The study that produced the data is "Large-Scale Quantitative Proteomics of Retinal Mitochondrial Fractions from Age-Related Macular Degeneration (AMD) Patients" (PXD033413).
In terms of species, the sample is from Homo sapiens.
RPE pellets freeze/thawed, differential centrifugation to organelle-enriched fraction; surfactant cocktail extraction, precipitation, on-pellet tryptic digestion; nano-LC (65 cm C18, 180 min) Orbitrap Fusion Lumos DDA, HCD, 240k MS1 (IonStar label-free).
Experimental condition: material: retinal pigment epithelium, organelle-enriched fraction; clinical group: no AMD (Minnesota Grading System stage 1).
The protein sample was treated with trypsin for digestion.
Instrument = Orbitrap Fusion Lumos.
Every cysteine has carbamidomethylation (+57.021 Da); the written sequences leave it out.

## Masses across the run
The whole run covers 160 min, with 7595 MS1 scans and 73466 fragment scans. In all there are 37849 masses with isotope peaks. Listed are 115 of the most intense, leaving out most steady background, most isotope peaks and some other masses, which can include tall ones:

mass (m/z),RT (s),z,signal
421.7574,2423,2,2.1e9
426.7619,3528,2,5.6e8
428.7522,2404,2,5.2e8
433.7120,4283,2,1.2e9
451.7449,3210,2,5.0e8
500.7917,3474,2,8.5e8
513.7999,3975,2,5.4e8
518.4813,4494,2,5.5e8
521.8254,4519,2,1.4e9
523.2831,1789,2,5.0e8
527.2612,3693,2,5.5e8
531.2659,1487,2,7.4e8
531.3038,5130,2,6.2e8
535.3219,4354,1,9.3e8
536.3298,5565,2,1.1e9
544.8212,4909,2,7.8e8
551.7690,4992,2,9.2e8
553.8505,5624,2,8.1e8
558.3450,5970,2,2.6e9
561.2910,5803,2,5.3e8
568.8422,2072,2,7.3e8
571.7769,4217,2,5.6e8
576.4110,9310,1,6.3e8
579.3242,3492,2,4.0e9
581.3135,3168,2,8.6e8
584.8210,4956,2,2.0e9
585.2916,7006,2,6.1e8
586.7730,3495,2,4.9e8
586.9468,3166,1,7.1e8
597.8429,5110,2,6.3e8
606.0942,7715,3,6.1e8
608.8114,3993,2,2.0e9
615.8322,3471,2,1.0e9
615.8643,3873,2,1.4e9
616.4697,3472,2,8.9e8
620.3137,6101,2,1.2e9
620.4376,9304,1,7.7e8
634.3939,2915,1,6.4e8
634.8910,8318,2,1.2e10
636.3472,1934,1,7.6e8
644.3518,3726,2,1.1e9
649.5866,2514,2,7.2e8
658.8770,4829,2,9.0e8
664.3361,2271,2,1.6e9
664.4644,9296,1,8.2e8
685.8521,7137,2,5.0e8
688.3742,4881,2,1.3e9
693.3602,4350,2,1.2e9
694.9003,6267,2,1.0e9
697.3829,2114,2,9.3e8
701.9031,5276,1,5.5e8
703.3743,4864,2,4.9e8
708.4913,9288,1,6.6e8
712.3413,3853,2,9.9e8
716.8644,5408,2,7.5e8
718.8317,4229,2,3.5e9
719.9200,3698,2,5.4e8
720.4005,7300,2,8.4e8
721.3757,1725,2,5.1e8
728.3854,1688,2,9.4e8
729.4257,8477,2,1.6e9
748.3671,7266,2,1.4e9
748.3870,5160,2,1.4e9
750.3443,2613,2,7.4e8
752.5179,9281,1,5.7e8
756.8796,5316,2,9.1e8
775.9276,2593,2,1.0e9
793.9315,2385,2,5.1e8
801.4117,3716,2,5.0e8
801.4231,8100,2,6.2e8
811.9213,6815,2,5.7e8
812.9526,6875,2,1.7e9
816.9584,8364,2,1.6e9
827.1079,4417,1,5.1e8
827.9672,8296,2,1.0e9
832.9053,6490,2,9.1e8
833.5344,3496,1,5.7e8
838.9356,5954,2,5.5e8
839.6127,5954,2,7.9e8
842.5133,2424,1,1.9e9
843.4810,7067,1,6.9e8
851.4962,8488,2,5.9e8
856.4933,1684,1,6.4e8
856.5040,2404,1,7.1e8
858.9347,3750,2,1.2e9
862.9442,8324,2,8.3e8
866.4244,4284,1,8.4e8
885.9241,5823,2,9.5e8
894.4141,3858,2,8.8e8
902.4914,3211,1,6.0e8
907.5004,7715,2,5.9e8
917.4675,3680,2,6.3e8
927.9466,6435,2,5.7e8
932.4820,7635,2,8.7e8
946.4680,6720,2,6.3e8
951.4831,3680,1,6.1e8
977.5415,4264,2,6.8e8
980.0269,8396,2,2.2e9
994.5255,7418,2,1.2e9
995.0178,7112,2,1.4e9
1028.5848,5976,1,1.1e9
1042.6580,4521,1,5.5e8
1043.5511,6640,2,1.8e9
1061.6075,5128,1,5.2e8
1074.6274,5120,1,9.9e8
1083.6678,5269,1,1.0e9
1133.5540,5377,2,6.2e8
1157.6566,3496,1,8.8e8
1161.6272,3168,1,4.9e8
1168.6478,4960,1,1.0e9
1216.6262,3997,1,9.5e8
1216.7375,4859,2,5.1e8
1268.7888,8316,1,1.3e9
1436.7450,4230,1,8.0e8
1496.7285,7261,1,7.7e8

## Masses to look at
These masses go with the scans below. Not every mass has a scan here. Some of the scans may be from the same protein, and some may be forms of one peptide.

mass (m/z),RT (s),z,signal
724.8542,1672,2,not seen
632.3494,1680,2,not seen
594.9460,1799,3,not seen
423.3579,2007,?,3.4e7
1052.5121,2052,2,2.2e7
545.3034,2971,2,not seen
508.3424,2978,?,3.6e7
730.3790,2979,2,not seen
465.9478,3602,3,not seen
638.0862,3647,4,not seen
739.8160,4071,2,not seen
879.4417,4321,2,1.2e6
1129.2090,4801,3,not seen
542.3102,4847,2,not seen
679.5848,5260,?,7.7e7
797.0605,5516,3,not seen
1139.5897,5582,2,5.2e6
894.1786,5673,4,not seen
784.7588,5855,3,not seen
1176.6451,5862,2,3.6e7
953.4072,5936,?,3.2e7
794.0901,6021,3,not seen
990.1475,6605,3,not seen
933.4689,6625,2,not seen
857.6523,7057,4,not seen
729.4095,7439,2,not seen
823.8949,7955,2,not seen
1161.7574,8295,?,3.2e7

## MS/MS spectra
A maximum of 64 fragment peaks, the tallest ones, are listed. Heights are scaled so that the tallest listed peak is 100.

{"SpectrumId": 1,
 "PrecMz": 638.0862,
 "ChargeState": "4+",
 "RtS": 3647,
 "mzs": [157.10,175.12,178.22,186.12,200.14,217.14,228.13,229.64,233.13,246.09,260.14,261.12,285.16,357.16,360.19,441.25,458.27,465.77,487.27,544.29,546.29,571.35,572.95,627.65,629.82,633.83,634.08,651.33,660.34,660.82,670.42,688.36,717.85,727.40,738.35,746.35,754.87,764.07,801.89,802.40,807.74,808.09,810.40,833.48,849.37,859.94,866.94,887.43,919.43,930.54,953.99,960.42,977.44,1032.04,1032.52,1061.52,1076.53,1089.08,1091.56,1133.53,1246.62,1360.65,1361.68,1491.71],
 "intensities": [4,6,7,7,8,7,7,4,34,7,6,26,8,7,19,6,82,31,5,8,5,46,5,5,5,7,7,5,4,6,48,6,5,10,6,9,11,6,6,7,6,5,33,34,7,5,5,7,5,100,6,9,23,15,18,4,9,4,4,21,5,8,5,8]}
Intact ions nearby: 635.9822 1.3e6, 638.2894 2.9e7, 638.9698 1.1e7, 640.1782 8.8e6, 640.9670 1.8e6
Assignments: [(157.10, "GV internal"), (175.12, "y1"), (186.12, "GK internal"), (200.14, "NL-28 internal"), (228.13, "NL internal"), (229.64, "y4^2"), (233.13, "PY-28 internal"), (246.09, "MN internal"), (260.14, "b2"), (261.12, "PY internal"), (285.16, "NLG internal"), (357.16, "b3-17"), (360.19, "PYV internal"), (441.25, "y4-17"), (458.27, "y4"), (465.77, "y8^2"), (487.27, "b4"), (544.29, "b5"), (571.35, "y5"), (572.95, "b16^3"), (633.83, "prec-17^4"), (634.08, "prec-17^4 isotope"), (660.34, "b18^3"), (660.82, "b12^2"), (670.42, "y6"), (688.36, "y19^3"), (717.85, "b13^2"), (746.35, "b14^2"), (764.07, "y21^3"), (801.89, "b15-17^2"), (802.40, "b15-17^2 isotope"), (807.74, "y22^3"), (810.40, "b15^2"), (833.48, "y7"), (930.54, "y8"), (953.99, "y17^2"), (1032.04, "y19^2"), (1491.71, "b14")]
Proposed peptide: KMNLGVGAYRDDNGKPYVLPSVR (very strong)
From: Aspartate aminotransferase, mitochondrial (GOT2, P00505)

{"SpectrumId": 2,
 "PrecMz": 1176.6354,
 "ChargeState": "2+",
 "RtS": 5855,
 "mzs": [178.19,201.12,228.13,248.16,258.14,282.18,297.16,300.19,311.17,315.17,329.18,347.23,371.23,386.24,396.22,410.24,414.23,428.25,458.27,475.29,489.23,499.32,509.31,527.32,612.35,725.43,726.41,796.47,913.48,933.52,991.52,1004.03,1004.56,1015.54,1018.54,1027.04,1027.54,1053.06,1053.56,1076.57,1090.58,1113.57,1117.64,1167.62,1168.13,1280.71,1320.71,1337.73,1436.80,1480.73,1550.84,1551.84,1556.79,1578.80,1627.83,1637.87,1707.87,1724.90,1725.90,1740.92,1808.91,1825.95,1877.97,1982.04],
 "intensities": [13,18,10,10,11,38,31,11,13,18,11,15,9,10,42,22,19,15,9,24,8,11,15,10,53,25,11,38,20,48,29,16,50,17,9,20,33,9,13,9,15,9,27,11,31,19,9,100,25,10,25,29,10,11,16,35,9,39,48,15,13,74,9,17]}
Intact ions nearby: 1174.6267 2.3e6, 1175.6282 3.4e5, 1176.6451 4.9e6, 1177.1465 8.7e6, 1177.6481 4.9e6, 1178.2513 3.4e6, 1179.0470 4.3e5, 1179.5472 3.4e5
Assignments: [(201.12, "b2"), (228.13, "QV internal"), (248.16, "y2"), (258.14, "SVA internal"), (282.18, "b3-18"), (300.19, "b3"), (311.17, "QVT-18 internal"), (315.17, "SVAG internal"), (329.18, "QVT internal"), (347.23, "y3"), (371.23, "b4"), (410.24, "b5-18"), (428.25, "b5"), (475.29, "y4"), (499.32, "a6"), (509.31, "b6-18"), (527.32, "b6"), (612.35, "y5"), (725.43, "y6"), (796.47, "y7"), (913.48, "y17^2"), (933.52, "y8"), (991.52, "y19^2"), (1004.56, "y9"), (1015.54, "b11"), (1027.04, "y20^2"), (1027.54, "y20^2 isotope"), (1053.06, "b21^2"), (1053.56, "b21^2 isotope"), (1076.57, "y21^2"), (1117.64, "y10"), (1167.62, "prec-18^2"), (1168.13, "prec-17^2"), (1280.71, "y11"), (1320.71, "y12-17"), (1337.73, "y12"), (1436.80, "y13"), (1550.84, "y14"), (1551.84, "y14 isotope"), (1627.83, "b17"), (1637.87, "y15"), (1707.87, "y16-17"), (1724.90, "y16"), (1725.90, "y16 isotope"), (1740.92, "b18"), (1808.91, "y17-17"), (1825.95, "y17"), (1877.97, "b19"), (1982.04, "y19")]
Proposed peptide: ISVAGVTSSNVGYLAHAIHQVTK (very strong)
From: Aspartate aminotransferase, mitochondrial (GOT2, P00505)

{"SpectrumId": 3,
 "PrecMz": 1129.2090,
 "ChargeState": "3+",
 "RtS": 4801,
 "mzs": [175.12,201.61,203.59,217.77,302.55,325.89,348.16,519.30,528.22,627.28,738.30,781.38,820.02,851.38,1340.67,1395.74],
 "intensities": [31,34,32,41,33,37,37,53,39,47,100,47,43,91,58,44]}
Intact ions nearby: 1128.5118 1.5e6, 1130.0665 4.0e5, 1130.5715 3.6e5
Assignments: -
Proposed peptide: no confident match

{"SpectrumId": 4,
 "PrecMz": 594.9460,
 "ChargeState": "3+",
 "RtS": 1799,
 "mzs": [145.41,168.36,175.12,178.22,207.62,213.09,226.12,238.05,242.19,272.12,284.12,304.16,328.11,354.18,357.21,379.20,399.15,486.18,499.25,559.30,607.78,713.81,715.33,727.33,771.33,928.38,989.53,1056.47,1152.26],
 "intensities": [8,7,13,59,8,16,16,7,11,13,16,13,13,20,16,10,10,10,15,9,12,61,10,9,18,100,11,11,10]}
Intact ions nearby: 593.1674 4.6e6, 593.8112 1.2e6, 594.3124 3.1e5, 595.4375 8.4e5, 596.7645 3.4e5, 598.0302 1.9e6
Assignments: [(175.12, "y1"), (213.09, "DP internal"), (242.19, "b2"), (284.12, "PDA internal"), (304.16, "y2"), (328.11, "DPD internal"), (357.21, "b3"), (399.15, "DPDA internal"), (499.25, "PDASK internal"), (607.78, "y10^2"), (713.81, "y12^2"), (771.33, "y13^2"), (928.38, "y7"), (1056.47, "y8")]
Proposed peptide: IKDPDASKPED[Dehydrated]WDER (weak) / IKDPDASKPEDWD[Dehydrated]ER (weak) / IKDPDASKPE[Dehydrated]DWDER (very weak)
The doubt is over which residue is modified.
From: Calreticulin (CALR, P27797)

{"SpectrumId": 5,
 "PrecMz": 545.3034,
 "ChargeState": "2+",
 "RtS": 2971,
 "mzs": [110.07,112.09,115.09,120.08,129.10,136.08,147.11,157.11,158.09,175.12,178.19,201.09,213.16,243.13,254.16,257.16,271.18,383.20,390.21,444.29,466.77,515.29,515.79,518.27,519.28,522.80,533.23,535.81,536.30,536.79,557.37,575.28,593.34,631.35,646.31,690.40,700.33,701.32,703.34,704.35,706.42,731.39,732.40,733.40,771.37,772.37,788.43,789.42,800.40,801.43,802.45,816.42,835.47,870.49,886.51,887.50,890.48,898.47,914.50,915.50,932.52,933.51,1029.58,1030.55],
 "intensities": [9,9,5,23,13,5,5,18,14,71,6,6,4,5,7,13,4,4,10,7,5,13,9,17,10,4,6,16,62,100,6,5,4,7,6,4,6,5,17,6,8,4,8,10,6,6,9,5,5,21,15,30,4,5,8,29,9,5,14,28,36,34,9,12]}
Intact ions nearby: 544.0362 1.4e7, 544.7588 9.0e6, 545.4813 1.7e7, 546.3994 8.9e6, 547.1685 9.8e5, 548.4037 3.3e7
Assignments: [(112.09, "Imm-R-17"), (157.11, "y1-18"), (158.09, "y1-17"), (175.12, "y1"), (213.16, "LV internal"), (257.16, "y2-17"), (444.29, "y4"), (533.23, "b4"), (536.30, "prec-18^2"), (536.79, "prec-17^2"), (557.37, "y5"), (646.31, "b5"), (703.34, "b6"), (788.43, "a7"), (802.45, "y7"), (816.42, "b7"), (887.50, "a8"), (898.47, "b8-17"), (915.50, "b8"), (933.51, "y8")]
Proposed peptide: RMNMIGLVR (very strong)
From: Transmembrane protein 135 (TMEM135, Q86UB9)

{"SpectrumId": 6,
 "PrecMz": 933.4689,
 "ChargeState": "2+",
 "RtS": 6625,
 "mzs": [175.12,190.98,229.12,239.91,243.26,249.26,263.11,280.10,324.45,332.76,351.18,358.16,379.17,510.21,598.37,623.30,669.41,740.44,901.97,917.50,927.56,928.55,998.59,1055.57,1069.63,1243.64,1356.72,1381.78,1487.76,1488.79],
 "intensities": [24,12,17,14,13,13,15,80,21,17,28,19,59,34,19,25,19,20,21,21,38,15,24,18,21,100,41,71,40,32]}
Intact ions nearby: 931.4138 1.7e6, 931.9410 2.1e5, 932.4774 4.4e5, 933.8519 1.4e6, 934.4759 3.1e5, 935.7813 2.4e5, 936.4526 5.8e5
Assignments: [(175.12, "y1"), (280.10, "b2"), (351.18, "a3"), (379.17, "b3"), (510.21, "b4"), (598.37, "y5"), (623.30, "b5"), (669.41, "y6"), (740.44, "y7"), (1055.57, "y9"), (1243.64, "y11"), (1356.72, "y12"), (1487.76, "y13")]
Proposed peptide: [Formyl]-HNVMISTEWAAPNVLR (strong)
From: Methanethiol oxidase (SELENBP1, Q13228)

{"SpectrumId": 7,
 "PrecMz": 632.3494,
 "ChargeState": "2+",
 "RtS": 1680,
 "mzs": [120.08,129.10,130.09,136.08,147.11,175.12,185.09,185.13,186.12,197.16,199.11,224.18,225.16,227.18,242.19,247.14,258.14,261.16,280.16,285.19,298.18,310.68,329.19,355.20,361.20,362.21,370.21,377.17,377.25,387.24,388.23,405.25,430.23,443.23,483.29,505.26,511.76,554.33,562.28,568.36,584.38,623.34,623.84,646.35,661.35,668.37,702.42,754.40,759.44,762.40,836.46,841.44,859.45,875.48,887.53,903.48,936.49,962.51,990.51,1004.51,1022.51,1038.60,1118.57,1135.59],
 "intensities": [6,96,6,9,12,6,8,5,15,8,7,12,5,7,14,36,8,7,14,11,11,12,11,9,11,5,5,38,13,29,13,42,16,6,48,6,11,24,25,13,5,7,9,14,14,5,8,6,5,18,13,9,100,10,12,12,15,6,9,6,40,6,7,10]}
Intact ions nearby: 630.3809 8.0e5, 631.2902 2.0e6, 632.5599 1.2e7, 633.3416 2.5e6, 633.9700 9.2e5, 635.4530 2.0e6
Assignments: [(136.08, "Imm-Y"), (185.09, "PS internal"), (186.12, "GK internal"), (199.11, "PT internal"), (224.18, "b2-18"), (225.16, "b2-17"), (242.19, "b2"), (258.14, "TVG internal"), (280.16, "PTV-18 internal"), (285.19, "VGK internal"), (298.18, "PTV internal"), (355.20, "PTVG internal"), (370.21, "GKPS internal"), (377.17, "y4"), (377.25, "a3"), (387.24, "b3-18"), (405.25, "b3"), (430.23, "y9^2"), (483.29, "PTVGK internal"), (505.26, "y5"), (511.76, "y10^2"), (562.28, "y6"), (623.34, "prec-18^2"), (623.84, "prec-17^2"), (661.35, "y7"), (702.42, "b6"), (759.44, "b7"), (762.40, "y8"), (841.44, "y9-18"), (859.45, "y9"), (887.53, "b8"), (1004.51, "y10-18"), (1022.51, "y10"), (1118.57, "y11-17"), (1135.59, "y11")]
Proposed peptide: KLYPTVGKPSSS (very strong)
From: Mitochondrial fission process protein 1 (MTFP1, Q9UDX5)

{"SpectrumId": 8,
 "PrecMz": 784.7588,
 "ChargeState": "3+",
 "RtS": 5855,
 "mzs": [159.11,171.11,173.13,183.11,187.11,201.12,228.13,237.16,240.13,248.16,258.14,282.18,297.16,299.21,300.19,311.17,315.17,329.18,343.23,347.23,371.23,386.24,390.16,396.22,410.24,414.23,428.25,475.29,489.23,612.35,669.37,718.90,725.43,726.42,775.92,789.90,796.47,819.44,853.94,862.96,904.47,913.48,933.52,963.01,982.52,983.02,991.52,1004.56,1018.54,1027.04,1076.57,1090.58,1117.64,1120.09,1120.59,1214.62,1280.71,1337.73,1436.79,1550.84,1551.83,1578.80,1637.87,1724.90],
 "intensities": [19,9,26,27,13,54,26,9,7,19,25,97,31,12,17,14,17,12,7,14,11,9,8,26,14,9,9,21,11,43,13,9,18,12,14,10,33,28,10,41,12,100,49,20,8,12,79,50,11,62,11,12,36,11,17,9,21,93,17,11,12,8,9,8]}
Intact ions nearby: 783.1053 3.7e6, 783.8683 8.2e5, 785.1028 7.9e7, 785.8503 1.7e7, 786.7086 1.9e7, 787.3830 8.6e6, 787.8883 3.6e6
The same neutral mass as scan 2, at another charge and at about the same time. Recurring here: that scan's y13, y14, y15, y16, y17^2, y19^2, y20^2 and y21^2.
Assignments: [(159.11, "SV-28 internal"), (171.11, "VA internal"), (173.13, "a2"), (183.11, "b2-18"), (187.11, "SV internal"), (201.12, "b2"), (228.13, "QV internal"), (240.13, "SVA-18 internal"), (248.16, "y2"), (258.14, "SVA internal"), (282.18, "b3-18"), (300.19, "b3"), (311.17, "QVT-18 internal"), (315.17, "SVAG internal"), (329.18, "QVT internal"), (343.23, "a4"), (347.23, "y3"), (371.23, "b4"), (390.16, "TSSN internal"), (410.24, "b5-18"), (428.25, "b5"), (475.29, "y4"), (612.35, "y5"), (669.37, "y12^2"), (718.90, "y13^2"), (725.43, "y6"), (775.92, "y14^2"), (796.47, "y7"), (819.44, "y15^2"), (853.94, "y16-18^2"), (862.96, "y16^2"), (904.47, "y17-18^2"), (913.48, "y17^2"), (933.52, "y8"), (963.01, "y18^2"), (982.52, "y19-18^2"), (983.02, "y19-17^2"), (991.52, "y19^2"), (1004.56, "y9"), (1018.54, "y20-17^2"), (1027.04, "y20^2"), (1076.57, "y21^2"), (1117.64, "y10"), (1120.09, "y22^2"), (1120.59, "y22^2 isotope"), (1280.71, "y11"), (1337.73, "y12"), (1436.79, "y13"), (1550.84, "y14"), (1551.83, "y14 isotope"), (1637.87, "y15"), (1724.90, "y16")]
Proposed peptide: ISVAGVTSSNVGYLAHAIHQVTK (very strong)
From: Aspartate aminotransferase, mitochondrial (GOT2, P00505)

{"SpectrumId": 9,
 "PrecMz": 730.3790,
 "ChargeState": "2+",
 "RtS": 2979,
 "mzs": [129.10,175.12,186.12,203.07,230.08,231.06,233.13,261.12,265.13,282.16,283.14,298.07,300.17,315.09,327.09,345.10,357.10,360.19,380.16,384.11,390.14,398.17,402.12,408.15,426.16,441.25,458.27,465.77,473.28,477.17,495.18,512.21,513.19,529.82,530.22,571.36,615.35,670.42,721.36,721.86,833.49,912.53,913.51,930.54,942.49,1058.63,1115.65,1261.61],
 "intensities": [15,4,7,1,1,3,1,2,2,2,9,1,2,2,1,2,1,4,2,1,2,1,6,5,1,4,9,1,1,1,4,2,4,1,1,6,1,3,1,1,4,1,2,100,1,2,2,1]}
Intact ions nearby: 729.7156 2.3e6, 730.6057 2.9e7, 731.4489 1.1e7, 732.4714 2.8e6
Relative to scan 1, the neutral mass is about 1089.57 Da lighter. Recurring here: that scan's y1, y4, y5, y6, y7, y8 and y8^2. Shifted by that mass: that scan's b14 to 402.12 (b4 here).
Assignments: [(175.12, "y1"), (186.12, "GK internal"), (203.07, "a2"), (230.08, "DN internal"), (231.06, "b2"), (233.13, "PY-28 internal"), (261.12, "PY internal"), (300.17, "NGK internal"), (327.09, "b3-18"), (345.10, "b3"), (360.19, "PYV internal"), (384.11, "b4-18"), (402.12, "b4"), (441.25, "y4-17"), (458.27, "y4"), (465.77, "y8^2"), (473.28, "PYVL internal"), (512.21, "b5-18"), (513.19, "b5-17"), (529.82, "y9^2"), (530.22, "b5"), (571.36, "y5"), (615.35, "y11^2"), (670.42, "y6"), (721.86, "prec-17^2"), (833.49, "y7"), (912.53, "y8-18"), (913.51, "y8-17"), (930.54, "y8"), (1058.63, "y9"), (1115.65, "y10")]
Proposed peptide: DDNGKPYVLPSVR (very strong)
From: Aspartate aminotransferase, mitochondrial (GOT2, P00505)

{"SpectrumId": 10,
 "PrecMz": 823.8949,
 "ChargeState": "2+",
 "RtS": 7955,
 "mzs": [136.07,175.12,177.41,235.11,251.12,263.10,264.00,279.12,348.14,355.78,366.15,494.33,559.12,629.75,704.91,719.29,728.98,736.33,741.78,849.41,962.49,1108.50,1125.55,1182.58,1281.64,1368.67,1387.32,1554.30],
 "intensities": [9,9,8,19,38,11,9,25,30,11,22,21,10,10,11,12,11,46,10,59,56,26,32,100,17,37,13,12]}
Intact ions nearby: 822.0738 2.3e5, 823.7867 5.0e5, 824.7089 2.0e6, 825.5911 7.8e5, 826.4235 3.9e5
Assignments: [(136.07, "Imm-Y"), (175.12, "y1"), (235.11, "FS internal"), (251.12, "a2"), (279.12, "b2"), (348.14, "b3-18"), (366.15, "b3"), (719.29, "y5-17"), (736.33, "y5"), (849.41, "y6"), (962.49, "y7"), (1125.55, "y8"), (1182.58, "y9"), (1281.64, "y10"), (1368.67, "y11")]
Proposed peptide: MFSVGYLIQCCLR (very strong)
From: Transmembrane protein 135 (TMEM135, Q86UB9)

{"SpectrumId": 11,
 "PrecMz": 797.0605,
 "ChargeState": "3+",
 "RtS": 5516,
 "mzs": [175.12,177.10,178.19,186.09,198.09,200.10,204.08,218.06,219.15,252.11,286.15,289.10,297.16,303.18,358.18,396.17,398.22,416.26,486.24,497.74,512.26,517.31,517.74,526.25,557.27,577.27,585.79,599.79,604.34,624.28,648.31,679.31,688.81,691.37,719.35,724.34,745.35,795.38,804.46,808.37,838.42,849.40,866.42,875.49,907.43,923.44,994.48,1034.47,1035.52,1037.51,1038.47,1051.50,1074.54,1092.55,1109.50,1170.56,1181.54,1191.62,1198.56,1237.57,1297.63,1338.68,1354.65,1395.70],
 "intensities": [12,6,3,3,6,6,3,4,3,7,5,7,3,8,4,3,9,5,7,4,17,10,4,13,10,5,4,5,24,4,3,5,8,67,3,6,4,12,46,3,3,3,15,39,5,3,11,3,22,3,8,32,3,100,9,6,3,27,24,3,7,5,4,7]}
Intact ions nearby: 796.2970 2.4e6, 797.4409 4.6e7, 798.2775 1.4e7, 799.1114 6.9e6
Assignments: [(175.12, "y1"), (186.09, "QG internal"), (200.10, "AQ internal"), (218.06, "GC internal"), (252.11, "HN internal"), (286.15, "y2-17"), (289.10, "GCA internal"), (303.18, "y2"), (398.22, "b3"), (416.26, "y3"), (497.74, "b9^2"), (512.26, "b4"), (517.31, "y4"), (517.74, "b10-17^2"), (526.25, "b10^2"), (599.79, "b11^2"), (604.34, "y5"), (691.37, "y6"), (724.34, "b6"), (795.38, "b7"), (804.46, "y7"), (838.42, "a8"), (849.40, "b8-17"), (866.42, "b8"), (875.49, "y8"), (994.48, "b9"), (1034.47, "b10-17"), (1035.52, "y9"), (1051.50, "b10"), (1074.54, "y10-18"), (1092.55, "y10"), (1170.56, "a11"), (1181.54, "b11-17"), (1191.62, "y11"), (1198.56, "b11"), (1297.63, "b12"), (1338.68, "y12"), (1354.65, "b13"), (1395.70, "y13")]
Proposed peptide: FLHNPDAAQGFVGCALSSTIQR (very strong)
From: Methanethiol oxidase (SELENBP1, Q13228)

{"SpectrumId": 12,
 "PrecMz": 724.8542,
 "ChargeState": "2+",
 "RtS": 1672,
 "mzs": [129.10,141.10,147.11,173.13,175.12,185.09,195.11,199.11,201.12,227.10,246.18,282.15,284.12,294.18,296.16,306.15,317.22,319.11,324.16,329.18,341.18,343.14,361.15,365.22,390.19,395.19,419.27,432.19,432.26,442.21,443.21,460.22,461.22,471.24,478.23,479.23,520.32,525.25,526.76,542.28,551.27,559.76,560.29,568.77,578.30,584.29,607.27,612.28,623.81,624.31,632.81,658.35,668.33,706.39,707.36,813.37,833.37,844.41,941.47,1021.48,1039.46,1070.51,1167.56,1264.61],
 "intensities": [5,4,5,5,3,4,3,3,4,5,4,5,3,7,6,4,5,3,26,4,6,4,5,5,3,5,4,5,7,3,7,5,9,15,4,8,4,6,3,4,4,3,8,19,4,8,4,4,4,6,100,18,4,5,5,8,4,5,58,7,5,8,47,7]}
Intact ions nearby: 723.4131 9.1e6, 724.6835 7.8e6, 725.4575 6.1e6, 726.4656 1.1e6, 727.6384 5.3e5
Assignments: [(129.10, "y1-18"), (147.11, "y1"), (185.09, "b2"), (195.11, "PP internal"), (199.11, "PE-28 internal"), (227.10, "PE internal"), (282.15, "b3"), (284.12, "EPG internal"), (306.15, "PPE-18 internal"), (324.16, "PPE internal"), (395.19, "APPE internal"), (432.26, "y3"), (471.24, "y8^2"), (478.23, "PPEPG internal"), (526.76, "y9-18^2"), (584.29, "y10^2"), (607.27, "PPEPGE internal"), (623.81, "y11-18^2"), (632.81, "y11^2"), (658.35, "y5"), (668.33, "y12^2"), (844.41, "y7"), (941.47, "y8"), (1070.51, "y9"), (1167.56, "y10"), (1264.61, "y11")]
Proposed peptide: [Acetyl]-AAPPEPGEPEERK (very strong)
From: Cytochrome c oxidase assembly protein COX20, mitochondrial (COX20, Q5RI15)

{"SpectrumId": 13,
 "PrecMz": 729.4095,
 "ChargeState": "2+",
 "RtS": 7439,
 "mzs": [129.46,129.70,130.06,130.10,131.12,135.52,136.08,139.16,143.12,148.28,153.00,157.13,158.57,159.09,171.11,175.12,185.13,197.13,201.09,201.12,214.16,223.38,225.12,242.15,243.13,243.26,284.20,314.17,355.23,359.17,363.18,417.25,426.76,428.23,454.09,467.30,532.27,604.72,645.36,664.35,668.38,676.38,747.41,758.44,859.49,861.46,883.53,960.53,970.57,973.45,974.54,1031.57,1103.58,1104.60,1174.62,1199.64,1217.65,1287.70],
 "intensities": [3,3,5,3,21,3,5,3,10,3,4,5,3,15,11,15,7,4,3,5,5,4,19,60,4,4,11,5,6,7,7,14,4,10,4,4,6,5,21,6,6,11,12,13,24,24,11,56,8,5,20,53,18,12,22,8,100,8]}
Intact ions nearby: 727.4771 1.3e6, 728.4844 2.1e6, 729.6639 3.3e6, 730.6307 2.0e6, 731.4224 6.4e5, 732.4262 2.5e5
Assignments: [(143.12, "a2"), (171.11, "b2"), (175.12, "y1"), (284.20, "b3"), (355.23, "b4"), (363.18, "y3"), (676.38, "y6"), (747.41, "y7"), (861.46, "y8"), (974.54, "y9"), (1103.58, "y10"), (1174.62, "y11"), (1287.70, "y12")]
Proposed peptide: AVLAELNASLLGMR (very strong)
From: Ribosome quality control complex subunit NEMF (NEMF, O60524)
Likely also present: LQWATTILDIER, charge 2, m/z 729.90; its peaks: b2 242.15, y3 417.25, b3 428.23, y4 532.27, y5 645.36, y6 758.44, y7 859.49, y8 960.53, y9 1031.57, y10 1217.65

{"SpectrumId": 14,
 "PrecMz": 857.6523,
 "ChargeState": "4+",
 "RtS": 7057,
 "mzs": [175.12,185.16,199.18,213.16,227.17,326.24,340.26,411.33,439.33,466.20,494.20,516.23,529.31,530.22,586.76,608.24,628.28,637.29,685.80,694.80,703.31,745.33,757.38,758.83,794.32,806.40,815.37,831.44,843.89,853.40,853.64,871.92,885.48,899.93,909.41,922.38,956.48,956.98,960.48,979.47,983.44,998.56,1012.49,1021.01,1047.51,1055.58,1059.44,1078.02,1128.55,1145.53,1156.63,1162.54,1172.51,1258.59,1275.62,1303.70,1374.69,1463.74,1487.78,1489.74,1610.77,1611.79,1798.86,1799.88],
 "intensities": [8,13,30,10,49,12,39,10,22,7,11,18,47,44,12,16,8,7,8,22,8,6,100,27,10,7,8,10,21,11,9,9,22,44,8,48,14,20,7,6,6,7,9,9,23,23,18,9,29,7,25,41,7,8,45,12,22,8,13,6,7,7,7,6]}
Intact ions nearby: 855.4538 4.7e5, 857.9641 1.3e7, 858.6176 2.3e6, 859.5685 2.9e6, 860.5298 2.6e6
Assignments: [(175.12, "y1"), (466.20, "a5"), (494.20, "b5"), (530.22, "b9^2"), (586.76, "b10^2"), (608.24, "b6"), (628.28, "b11-18^2"), (637.29, "b11^2"), (685.80, "b12-18^2"), (694.80, "b12^2"), (757.38, "y6"), (758.83, "b13^2"), (794.32, "b7"), (815.37, "b14^2"), (843.89, "b15^2"), (853.40, "prec-17^4"), (853.64, "prec-17^4 isotope"), (885.48, "y7"), (899.93, "y15^2"), (909.41, "b16^2"), (922.38, "b8"), (956.48, "y16^2"), (956.98, "y16^2 isotope"), (998.56, "y8"), (1055.58, "y9"), (1059.44, "b9"), (1078.02, "y18^2"), (1128.55, "y19^2"), (1156.63, "y10"), (1303.70, "y11"), (1463.74, "y12"), (1798.86, "y15")]
Proposed peptide: [Glu->pyro-Glu]-EGSTHNWQHITDQIGMFCFTGLKPEQVER (weak)
From: Aspartate aminotransferase, mitochondrial (GOT2, P00505), if the peptide is right

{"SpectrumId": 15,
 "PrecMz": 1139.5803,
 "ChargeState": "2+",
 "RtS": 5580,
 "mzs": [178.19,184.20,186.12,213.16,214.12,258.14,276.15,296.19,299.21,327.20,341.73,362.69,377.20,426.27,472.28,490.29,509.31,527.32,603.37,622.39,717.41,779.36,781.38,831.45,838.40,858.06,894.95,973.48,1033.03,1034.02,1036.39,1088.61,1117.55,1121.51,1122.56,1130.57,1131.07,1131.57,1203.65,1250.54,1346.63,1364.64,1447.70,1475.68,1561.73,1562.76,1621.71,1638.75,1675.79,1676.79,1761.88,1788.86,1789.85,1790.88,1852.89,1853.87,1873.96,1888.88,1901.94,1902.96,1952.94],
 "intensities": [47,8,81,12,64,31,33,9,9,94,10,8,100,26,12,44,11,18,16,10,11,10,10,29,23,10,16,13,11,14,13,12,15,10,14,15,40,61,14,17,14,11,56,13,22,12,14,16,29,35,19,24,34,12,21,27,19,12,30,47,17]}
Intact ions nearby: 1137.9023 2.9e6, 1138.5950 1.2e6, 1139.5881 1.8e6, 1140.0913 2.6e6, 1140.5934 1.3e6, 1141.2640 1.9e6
Assignments: [(186.12, "a2"), (213.16, "VL internal"), (214.12, "b2"), (258.14, "y2-18"), (276.15, "y2"), (299.21, "a3"), (327.20, "b3"), (377.20, "y3"), (426.27, "b4"), (472.28, "y4-18"), (490.29, "y4"), (509.31, "b5-18"), (527.32, "b5"), (603.37, "y5"), (622.39, "b6-18"), (717.41, "y6"), (781.38, "b13^2"), (831.45, "y7"), (838.40, "b14^2"), (894.95, "b15^2"), (1033.03, "y17^2"), (1088.61, "b9"), (1130.57, "prec-18^2"), (1131.07, "prec-17^2"), (1131.57, "prec-17^2 isotope"), (1203.65, "b10"), (1346.63, "y11"), (1447.70, "b12"), (1475.68, "y12"), (1561.73, "b13"), (1621.71, "y13-17"), (1638.75, "y13"), (1675.79, "b14"), (1676.79, "b14 isotope"), (1788.86, "b15"), (1789.85, "b15 isotope"), (1852.89, "y15"), (1873.96, "a16"), (1901.94, "b16"), (1902.96, "b16 isotope")]
Proposed peptide: NVLVTLYERDEDNNLLTEK (very strong)
From: SPARC (SPARC, P09486)

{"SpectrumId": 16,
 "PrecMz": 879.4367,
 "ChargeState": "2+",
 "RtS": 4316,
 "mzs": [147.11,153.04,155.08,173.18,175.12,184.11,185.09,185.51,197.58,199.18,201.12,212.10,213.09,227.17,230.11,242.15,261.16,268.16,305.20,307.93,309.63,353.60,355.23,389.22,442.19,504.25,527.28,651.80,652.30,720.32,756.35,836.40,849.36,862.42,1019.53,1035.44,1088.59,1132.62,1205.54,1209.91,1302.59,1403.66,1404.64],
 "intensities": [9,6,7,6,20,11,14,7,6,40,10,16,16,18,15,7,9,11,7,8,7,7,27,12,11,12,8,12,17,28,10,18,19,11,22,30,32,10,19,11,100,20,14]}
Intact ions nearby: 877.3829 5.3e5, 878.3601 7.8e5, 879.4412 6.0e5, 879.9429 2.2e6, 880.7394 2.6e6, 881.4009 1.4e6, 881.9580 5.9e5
Assignments: [(147.11, "y1"), (155.08, "PG internal"), (199.18, "a2"), (212.10, "QT-18 internal"), (227.17, "b2"), (230.11, "QT internal"), (242.15, "IQ internal"), (261.16, "y2"), (268.16, "PGL internal"), (355.23, "b3"), (389.22, "y3"), (504.25, "y4"), (651.80, "y11^2"), (652.30, "y11^2 isotope"), (720.32, "y6"), (849.36, "y7"), (1035.44, "y8"), (1205.54, "y10"), (1302.59, "y11"), (1403.66, "y12")]
Proposed peptide: IIQTPGLWESEN[Deamidated]QNK (strong)
From: Ras-related protein Rab-18 (RAB18, Q9NP72)

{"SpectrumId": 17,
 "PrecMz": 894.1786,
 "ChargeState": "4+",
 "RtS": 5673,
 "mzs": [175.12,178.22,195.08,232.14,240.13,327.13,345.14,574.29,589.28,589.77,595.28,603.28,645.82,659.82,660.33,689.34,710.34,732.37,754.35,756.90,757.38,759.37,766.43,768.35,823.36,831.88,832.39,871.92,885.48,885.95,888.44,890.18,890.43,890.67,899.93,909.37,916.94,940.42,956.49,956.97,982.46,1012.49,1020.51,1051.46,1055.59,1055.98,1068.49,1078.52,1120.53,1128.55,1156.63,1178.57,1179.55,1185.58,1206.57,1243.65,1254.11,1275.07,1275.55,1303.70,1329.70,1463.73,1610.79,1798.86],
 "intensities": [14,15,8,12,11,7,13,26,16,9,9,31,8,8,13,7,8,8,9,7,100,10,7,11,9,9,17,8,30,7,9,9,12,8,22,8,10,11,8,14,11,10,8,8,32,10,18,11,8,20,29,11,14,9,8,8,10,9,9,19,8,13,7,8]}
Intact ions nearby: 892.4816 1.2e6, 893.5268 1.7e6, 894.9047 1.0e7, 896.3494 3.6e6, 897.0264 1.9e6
Assignments: [(175.12, "y1"), (240.13, "b2-18"), (327.13, "TDQ-18 internal"), (345.14, "TDQ internal"), (603.28, "b10^2"), (659.82, "b11^2"), (660.33, "y5"), (710.34, "b12^2"), (732.37, "y12^2"), (754.35, "b7"), (757.38, "y6"), (823.36, "b14-17^2"), (831.88, "b14^2"), (832.39, "b14^2 isotope"), (885.48, "y7"), (888.44, "b15^2"), (899.93, "y15^2"), (916.94, "b16^2"), (940.42, "b8"), (956.49, "y16^2"), (982.46, "b17^2"), (1020.51, "y17^2"), (1051.46, "b9-17"), (1055.59, "y9"), (1055.98, "b18^2"), (1068.49, "b9"), (1128.55, "y19^2"), (1156.63, "y10"), (1303.70, "y11"), (1463.73, "y12"), (1610.79, "y13"), (1798.86, "y15")]
Proposed peptide: KEGSTHNWQHITDQIGMFCFTGLKPEQVER (very strong)
From: Aspartate aminotransferase, mitochondrial (GOT2, P00505)

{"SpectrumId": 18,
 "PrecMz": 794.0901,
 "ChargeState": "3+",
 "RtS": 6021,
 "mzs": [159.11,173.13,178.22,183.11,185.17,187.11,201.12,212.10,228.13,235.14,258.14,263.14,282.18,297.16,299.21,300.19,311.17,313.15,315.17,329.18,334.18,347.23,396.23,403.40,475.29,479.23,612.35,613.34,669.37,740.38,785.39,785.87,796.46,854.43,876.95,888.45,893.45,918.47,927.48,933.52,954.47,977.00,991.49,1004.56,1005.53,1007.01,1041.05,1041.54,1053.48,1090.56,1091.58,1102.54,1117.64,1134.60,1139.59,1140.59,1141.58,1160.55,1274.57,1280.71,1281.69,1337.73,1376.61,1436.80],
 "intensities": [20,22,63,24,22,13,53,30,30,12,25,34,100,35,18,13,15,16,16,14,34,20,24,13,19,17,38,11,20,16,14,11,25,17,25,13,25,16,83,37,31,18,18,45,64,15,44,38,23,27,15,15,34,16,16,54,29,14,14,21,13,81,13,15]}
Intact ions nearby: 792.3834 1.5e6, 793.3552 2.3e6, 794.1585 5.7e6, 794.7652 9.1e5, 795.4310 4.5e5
Assignments: [(159.11, "SV-28 internal"), (173.13, "a2"), (183.11, "b2-18"), (187.11, "SV internal"), (201.12, "b2"), (228.13, "QV internal"), (258.14, "SVA internal"), (282.18, "b3-18"), (300.19, "b3"), (311.17, "QVT-18 internal"), (315.17, "SVAG internal"), (329.18, "QVT internal"), (334.18, "GYL internal"), (347.23, "y3"), (475.29, "y4"), (612.35, "y5"), (669.37, "y12^2"), (796.46, "y7"), (876.95, "y16^2"), (918.47, "y17-18^2"), (927.48, "y17^2"), (933.52, "y8"), (977.00, "y18^2"), (1004.56, "y9"), (1005.53, "y19^2"), (1041.05, "y20^2"), (1090.56, "y21^2"), (1117.64, "y10"), (1280.71, "y11"), (1337.73, "y12"), (1436.80, "y13")]
Proposed peptide: ISVAGVTS[Formyl]SNVGYLAHAIHQVTK (weak) / ISVAGVTSS[Formyl]NVGYLAHAIHQVTK (weak)
The doubt is over which residue is modified.
From: Aspartate aminotransferase, mitochondrial (GOT2, P00505)

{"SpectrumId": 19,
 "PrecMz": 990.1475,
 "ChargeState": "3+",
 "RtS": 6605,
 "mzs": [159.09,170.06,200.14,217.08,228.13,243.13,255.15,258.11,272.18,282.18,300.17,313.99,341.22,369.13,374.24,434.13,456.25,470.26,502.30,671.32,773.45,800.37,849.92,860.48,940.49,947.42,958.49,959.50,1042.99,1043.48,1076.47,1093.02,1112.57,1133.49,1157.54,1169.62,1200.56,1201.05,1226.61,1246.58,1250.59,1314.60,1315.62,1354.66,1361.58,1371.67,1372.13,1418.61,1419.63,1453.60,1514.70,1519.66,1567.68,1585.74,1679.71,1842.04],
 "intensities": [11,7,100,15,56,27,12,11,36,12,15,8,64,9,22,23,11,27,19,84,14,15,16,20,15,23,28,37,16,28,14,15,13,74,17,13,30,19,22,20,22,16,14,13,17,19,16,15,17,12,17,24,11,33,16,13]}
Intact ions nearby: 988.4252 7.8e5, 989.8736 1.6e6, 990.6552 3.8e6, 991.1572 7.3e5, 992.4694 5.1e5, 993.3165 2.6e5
Assignments: [(200.14, "a2"), (217.08, "SE internal"), (228.13, "b2"), (243.13, "LE internal"), (258.11, "EQ internal"), (341.22, "b3"), (374.24, "y3"), (470.26, "b4"), (502.30, "y4"), (773.45, "y7"), (849.92, "y15^2"), (860.48, "y8"), (1042.99, "y18^2"), (1043.48, "y18^2 isotope"), (1112.57, "y10"), (1133.49, "b20-17^2"), (1200.56, "y21^2"), (1226.61, "y11"), (1314.60, "y23^2"), (1354.66, "y12"), (1514.70, "y13"), (1585.74, "y14")]
Proposed peptide: NLLEVSEVEQELACQNDHSSALQNIK (very strong)
From: Vacuolar protein sorting-associated protein 45 (VPS45, Q9NRW7)

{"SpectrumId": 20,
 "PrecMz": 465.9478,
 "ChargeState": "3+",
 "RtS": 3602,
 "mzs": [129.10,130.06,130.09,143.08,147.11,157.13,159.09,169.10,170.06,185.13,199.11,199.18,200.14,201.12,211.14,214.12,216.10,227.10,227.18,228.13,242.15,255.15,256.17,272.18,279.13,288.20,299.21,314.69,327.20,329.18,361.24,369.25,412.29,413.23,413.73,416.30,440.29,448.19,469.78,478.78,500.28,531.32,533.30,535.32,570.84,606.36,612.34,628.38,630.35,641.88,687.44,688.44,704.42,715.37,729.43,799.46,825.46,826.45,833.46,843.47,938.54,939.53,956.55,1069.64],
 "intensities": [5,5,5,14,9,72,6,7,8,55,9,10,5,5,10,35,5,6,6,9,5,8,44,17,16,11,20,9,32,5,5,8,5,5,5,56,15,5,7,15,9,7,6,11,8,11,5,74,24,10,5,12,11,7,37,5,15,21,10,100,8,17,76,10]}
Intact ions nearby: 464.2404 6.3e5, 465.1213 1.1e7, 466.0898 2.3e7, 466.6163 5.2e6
Assignments: [(129.10, "y1-18"), (130.09, "y1-17"), (143.08, "AA internal"), (147.11, "y1"), (157.13, "a2"), (185.13, "b2"), (199.11, "TP internal"), (199.18, "IL-28 internal"), (200.14, "y3-17^2"), (214.12, "AAA internal"), (216.10, "NT internal"), (227.18, "IL internal"), (228.13, "LN internal"), (256.17, "b3"), (299.21, "a4"), (314.69, "y5^2"), (327.20, "b4"), (329.18, "LNT internal"), (369.25, "AAIL internal"), (412.29, "a5"), (413.23, "y7-18^2"), (416.30, "y3"), (440.29, "b5"), (469.78, "y8-18^2"), (478.78, "y8^2"), (531.32, "y4"), (535.32, "y9^2"), (570.84, "y10^2"), (606.36, "y11^2"), (628.38, "y5"), (641.88, "y12^2"), (729.43, "y6"), (825.46, "y7-18"), (826.45, "y7-17"), (843.47, "y7"), (938.54, "y8-18"), (939.53, "y8-17"), (956.55, "y8"), (1069.64, "y9")]
Proposed peptide: IAAAILNTPDLRK (very strong)
From: Aspartate aminotransferase, mitochondrial (GOT2, P00505)

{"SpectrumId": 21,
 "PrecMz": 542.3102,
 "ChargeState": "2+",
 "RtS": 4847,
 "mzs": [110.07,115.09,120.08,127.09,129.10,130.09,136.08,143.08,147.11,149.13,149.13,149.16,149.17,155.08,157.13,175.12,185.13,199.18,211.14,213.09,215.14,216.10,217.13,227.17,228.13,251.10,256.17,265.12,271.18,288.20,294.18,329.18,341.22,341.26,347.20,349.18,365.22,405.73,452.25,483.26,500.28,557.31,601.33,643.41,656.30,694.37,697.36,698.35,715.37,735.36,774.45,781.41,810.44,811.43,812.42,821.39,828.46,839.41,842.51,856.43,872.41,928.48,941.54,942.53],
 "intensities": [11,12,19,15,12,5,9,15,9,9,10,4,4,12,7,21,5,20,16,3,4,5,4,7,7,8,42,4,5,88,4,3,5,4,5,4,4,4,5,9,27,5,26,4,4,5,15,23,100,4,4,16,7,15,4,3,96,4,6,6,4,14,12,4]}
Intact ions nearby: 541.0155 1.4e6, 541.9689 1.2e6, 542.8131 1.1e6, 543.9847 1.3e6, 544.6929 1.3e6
Assignments: [(115.09, "a2"), (143.08, "b2"), (157.13, "AI-28 internal"), (175.12, "y1"), (185.13, "AI internal"), (199.18, "IL-28 internal"), (213.09, "PD internal"), (216.10, "NT internal"), (227.17, "IL internal"), (228.13, "LN internal"), (256.17, "b3"), (271.18, "y2-17"), (288.20, "y2"), (329.18, "LNT internal"), (341.22, "ILN internal"), (349.18, "y6-18^2"), (405.73, "y7-18^2"), (483.26, "y4-17"), (500.28, "y4"), (601.33, "y5"), (697.36, "y6-18"), (698.35, "y6-17"), (715.37, "y6"), (810.44, "y7-18"), (811.43, "y7-17"), (828.46, "y7"), (941.54, "y8")]
Proposed peptide: AAILNTPDLR (very strong)
From: Aspartate aminotransferase, mitochondrial (GOT2, P00505)

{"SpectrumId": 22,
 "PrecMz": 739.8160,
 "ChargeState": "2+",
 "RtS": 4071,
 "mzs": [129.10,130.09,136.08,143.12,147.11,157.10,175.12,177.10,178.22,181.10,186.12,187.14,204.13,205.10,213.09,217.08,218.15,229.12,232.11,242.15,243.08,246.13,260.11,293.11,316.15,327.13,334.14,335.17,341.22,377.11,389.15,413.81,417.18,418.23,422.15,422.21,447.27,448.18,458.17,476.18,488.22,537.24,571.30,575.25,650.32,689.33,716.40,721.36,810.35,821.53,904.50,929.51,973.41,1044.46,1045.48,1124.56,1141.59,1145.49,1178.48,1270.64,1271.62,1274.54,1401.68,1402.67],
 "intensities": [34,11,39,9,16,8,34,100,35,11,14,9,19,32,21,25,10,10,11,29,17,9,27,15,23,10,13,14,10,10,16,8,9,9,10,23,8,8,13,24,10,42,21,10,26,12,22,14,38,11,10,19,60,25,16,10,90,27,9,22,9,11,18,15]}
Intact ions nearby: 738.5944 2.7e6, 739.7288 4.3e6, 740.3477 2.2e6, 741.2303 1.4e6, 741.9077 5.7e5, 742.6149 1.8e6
Assignments: [(129.10, "y1-18"), (130.09, "y1-17"), (136.08, "Imm-Y"), (147.11, "y1"), (177.10, "a2"), (186.12, "y2-18"), (204.13, "y2"), (205.10, "b2"), (316.15, "IDS internal"), (334.14, "b3"), (335.17, "y3"), (389.15, "CID internal"), (417.18, "b4-18"), (422.21, "y4"), (488.22, "b5-18"), (537.24, "y5"), (650.32, "y6"), (810.35, "y7"), (973.41, "y8"), (1044.46, "y9"), (1145.49, "y10"), (1274.54, "y11")]
Proposed peptide: GFETAYCIDSMGK (very strong)
From: N-acetylgalactosaminyltransferase 7 (GALNT7, Q86SF2)
Likely also present: VCSEVLQMEPDNVNALKDR, charge 3, m/z 739.69; its peaks: y1 175.12, b2 260.11, b4 476.18, b5 575.25, y10 1141.59, y11 1270.64, y12 1401.68

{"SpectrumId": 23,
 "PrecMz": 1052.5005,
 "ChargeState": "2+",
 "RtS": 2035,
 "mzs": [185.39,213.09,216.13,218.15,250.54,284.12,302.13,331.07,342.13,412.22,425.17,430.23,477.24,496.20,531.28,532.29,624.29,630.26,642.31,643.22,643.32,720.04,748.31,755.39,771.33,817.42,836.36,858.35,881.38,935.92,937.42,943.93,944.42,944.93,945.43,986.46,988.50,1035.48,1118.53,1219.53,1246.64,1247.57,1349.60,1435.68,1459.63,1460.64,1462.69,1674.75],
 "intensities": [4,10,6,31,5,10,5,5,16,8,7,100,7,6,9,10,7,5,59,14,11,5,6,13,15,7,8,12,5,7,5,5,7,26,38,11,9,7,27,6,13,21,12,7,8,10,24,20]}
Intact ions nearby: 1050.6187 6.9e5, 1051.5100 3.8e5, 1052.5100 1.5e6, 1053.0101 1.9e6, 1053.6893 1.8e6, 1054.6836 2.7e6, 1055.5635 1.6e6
Assignments: [(213.09, "PD internal"), (216.13, "b2"), (218.15, "y2"), (284.12, "PDA internal"), (342.13, "PED internal"), (412.22, "y4-18"), (425.17, "PDPD internal"), (430.23, "y4"), (477.24, "PEHI internal"), (496.20, "PDPDA internal"), (624.29, "y6-18"), (642.31, "y6"), (755.39, "y7"), (771.33, "PEDWDK internal"), (858.35, "b7"), (935.92, "y16-18^2"), (943.93, "b16^2"), (944.42, "b16^2 isotope"), (944.93, "y16^2"), (945.43, "y16^2 isotope"), (986.46, "b8"), (1118.53, "y10"), (1246.64, "y11"), (1349.60, "b11"), (1462.69, "b12"), (1674.75, "b14")]
Proposed peptide: SKPEDWDKPEHIPDPDAK (strong)
From: Calreticulin (CALR, P27797)

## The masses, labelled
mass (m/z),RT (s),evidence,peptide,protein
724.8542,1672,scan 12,[Acetyl]-AAPPEPGEPEERK,COX20
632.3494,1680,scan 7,KLYPTVGKPSSS,MTFP1
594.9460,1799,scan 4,IKDPDASKPED[Dehydrated]WDER (site uncertain),CALR
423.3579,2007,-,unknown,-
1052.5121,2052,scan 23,SKPEDWDKPEHIPDPDAK,CALR
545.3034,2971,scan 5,RMNMIGLVR,TMEM135
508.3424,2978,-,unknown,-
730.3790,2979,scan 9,DDNGKPYVLPSVR,GOT2
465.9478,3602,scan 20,IAAAILNTPDLRK,GOT2
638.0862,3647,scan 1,KMNLGVGAYRDDNGKPYVLPSVR,GOT2
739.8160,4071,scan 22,GFETAYCIDSMGK,GALNT7
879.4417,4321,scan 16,IIQTPGLWESEN[Deamidated]QNK,RAB18
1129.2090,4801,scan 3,unknown,-
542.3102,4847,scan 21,AAILNTPDLR,GOT2
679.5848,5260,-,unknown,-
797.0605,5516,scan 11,FLHNPDAAQGFVGCALSSTIQR,SELENBP1
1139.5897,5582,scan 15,NVLVTLYERDEDNNLLTEK,SPARC
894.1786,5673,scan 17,KEGSTHNWQHITDQIGMFCFTGLKPEQVER,GOT2
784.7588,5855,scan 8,ISVAGVTSSNVGYLAHAIHQVTK,GOT2
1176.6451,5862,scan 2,ISVAGVTSSNVGYLAHAIHQVTK,GOT2
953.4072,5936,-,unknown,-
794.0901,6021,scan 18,ISVAGVTS[Formyl]SNVGYLAHAIHQVTK (site uncertain),GOT2
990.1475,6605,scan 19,NLLEVSEVEQELACQNDHSSALQNIK,VPS45
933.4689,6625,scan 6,[Formyl]-HNVMISTEWAAPNVLR,SELENBP1
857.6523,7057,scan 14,[Glu->pyro-Glu]-EGSTHNWQHITDQIGMFCFTGLKPEQVER (uncertain),"GOT2, if the peptide is right"
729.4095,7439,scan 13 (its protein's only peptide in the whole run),AVLAELNASLLGMR,NEMF (rests on one peptide)
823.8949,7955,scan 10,MFSVGYLIQCCLR,TMEM135
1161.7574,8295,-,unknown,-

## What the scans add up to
- Scans 1, 2, 8, 9, 17, 18, 20 and 21: 6 peptides of Aspartate aminotransferase, mitochondrial (GOT2, P00505). These scans cover residues 59-81, 326-338, 364-393 and 408-430 of its 430 residues. Scan 14 may belong here too.
- Scans 4 and 23: 2 peptides of Calreticulin (CALR, P27797). These scans cover residues 208-222 and 231-248 of its 417 residues.
- Scans 5 and 10: 2 peptides of Transmembrane protein 135 (TMEM135, Q86UB9). These scans cover residues 219-227 and 261-273 of its 458 residues.
- Scans 6 and 11: 2 peptides of Methanethiol oxidase (SELENBP1, Q13228). These scans cover residues 196-211 and 255-276 of its 472 residues.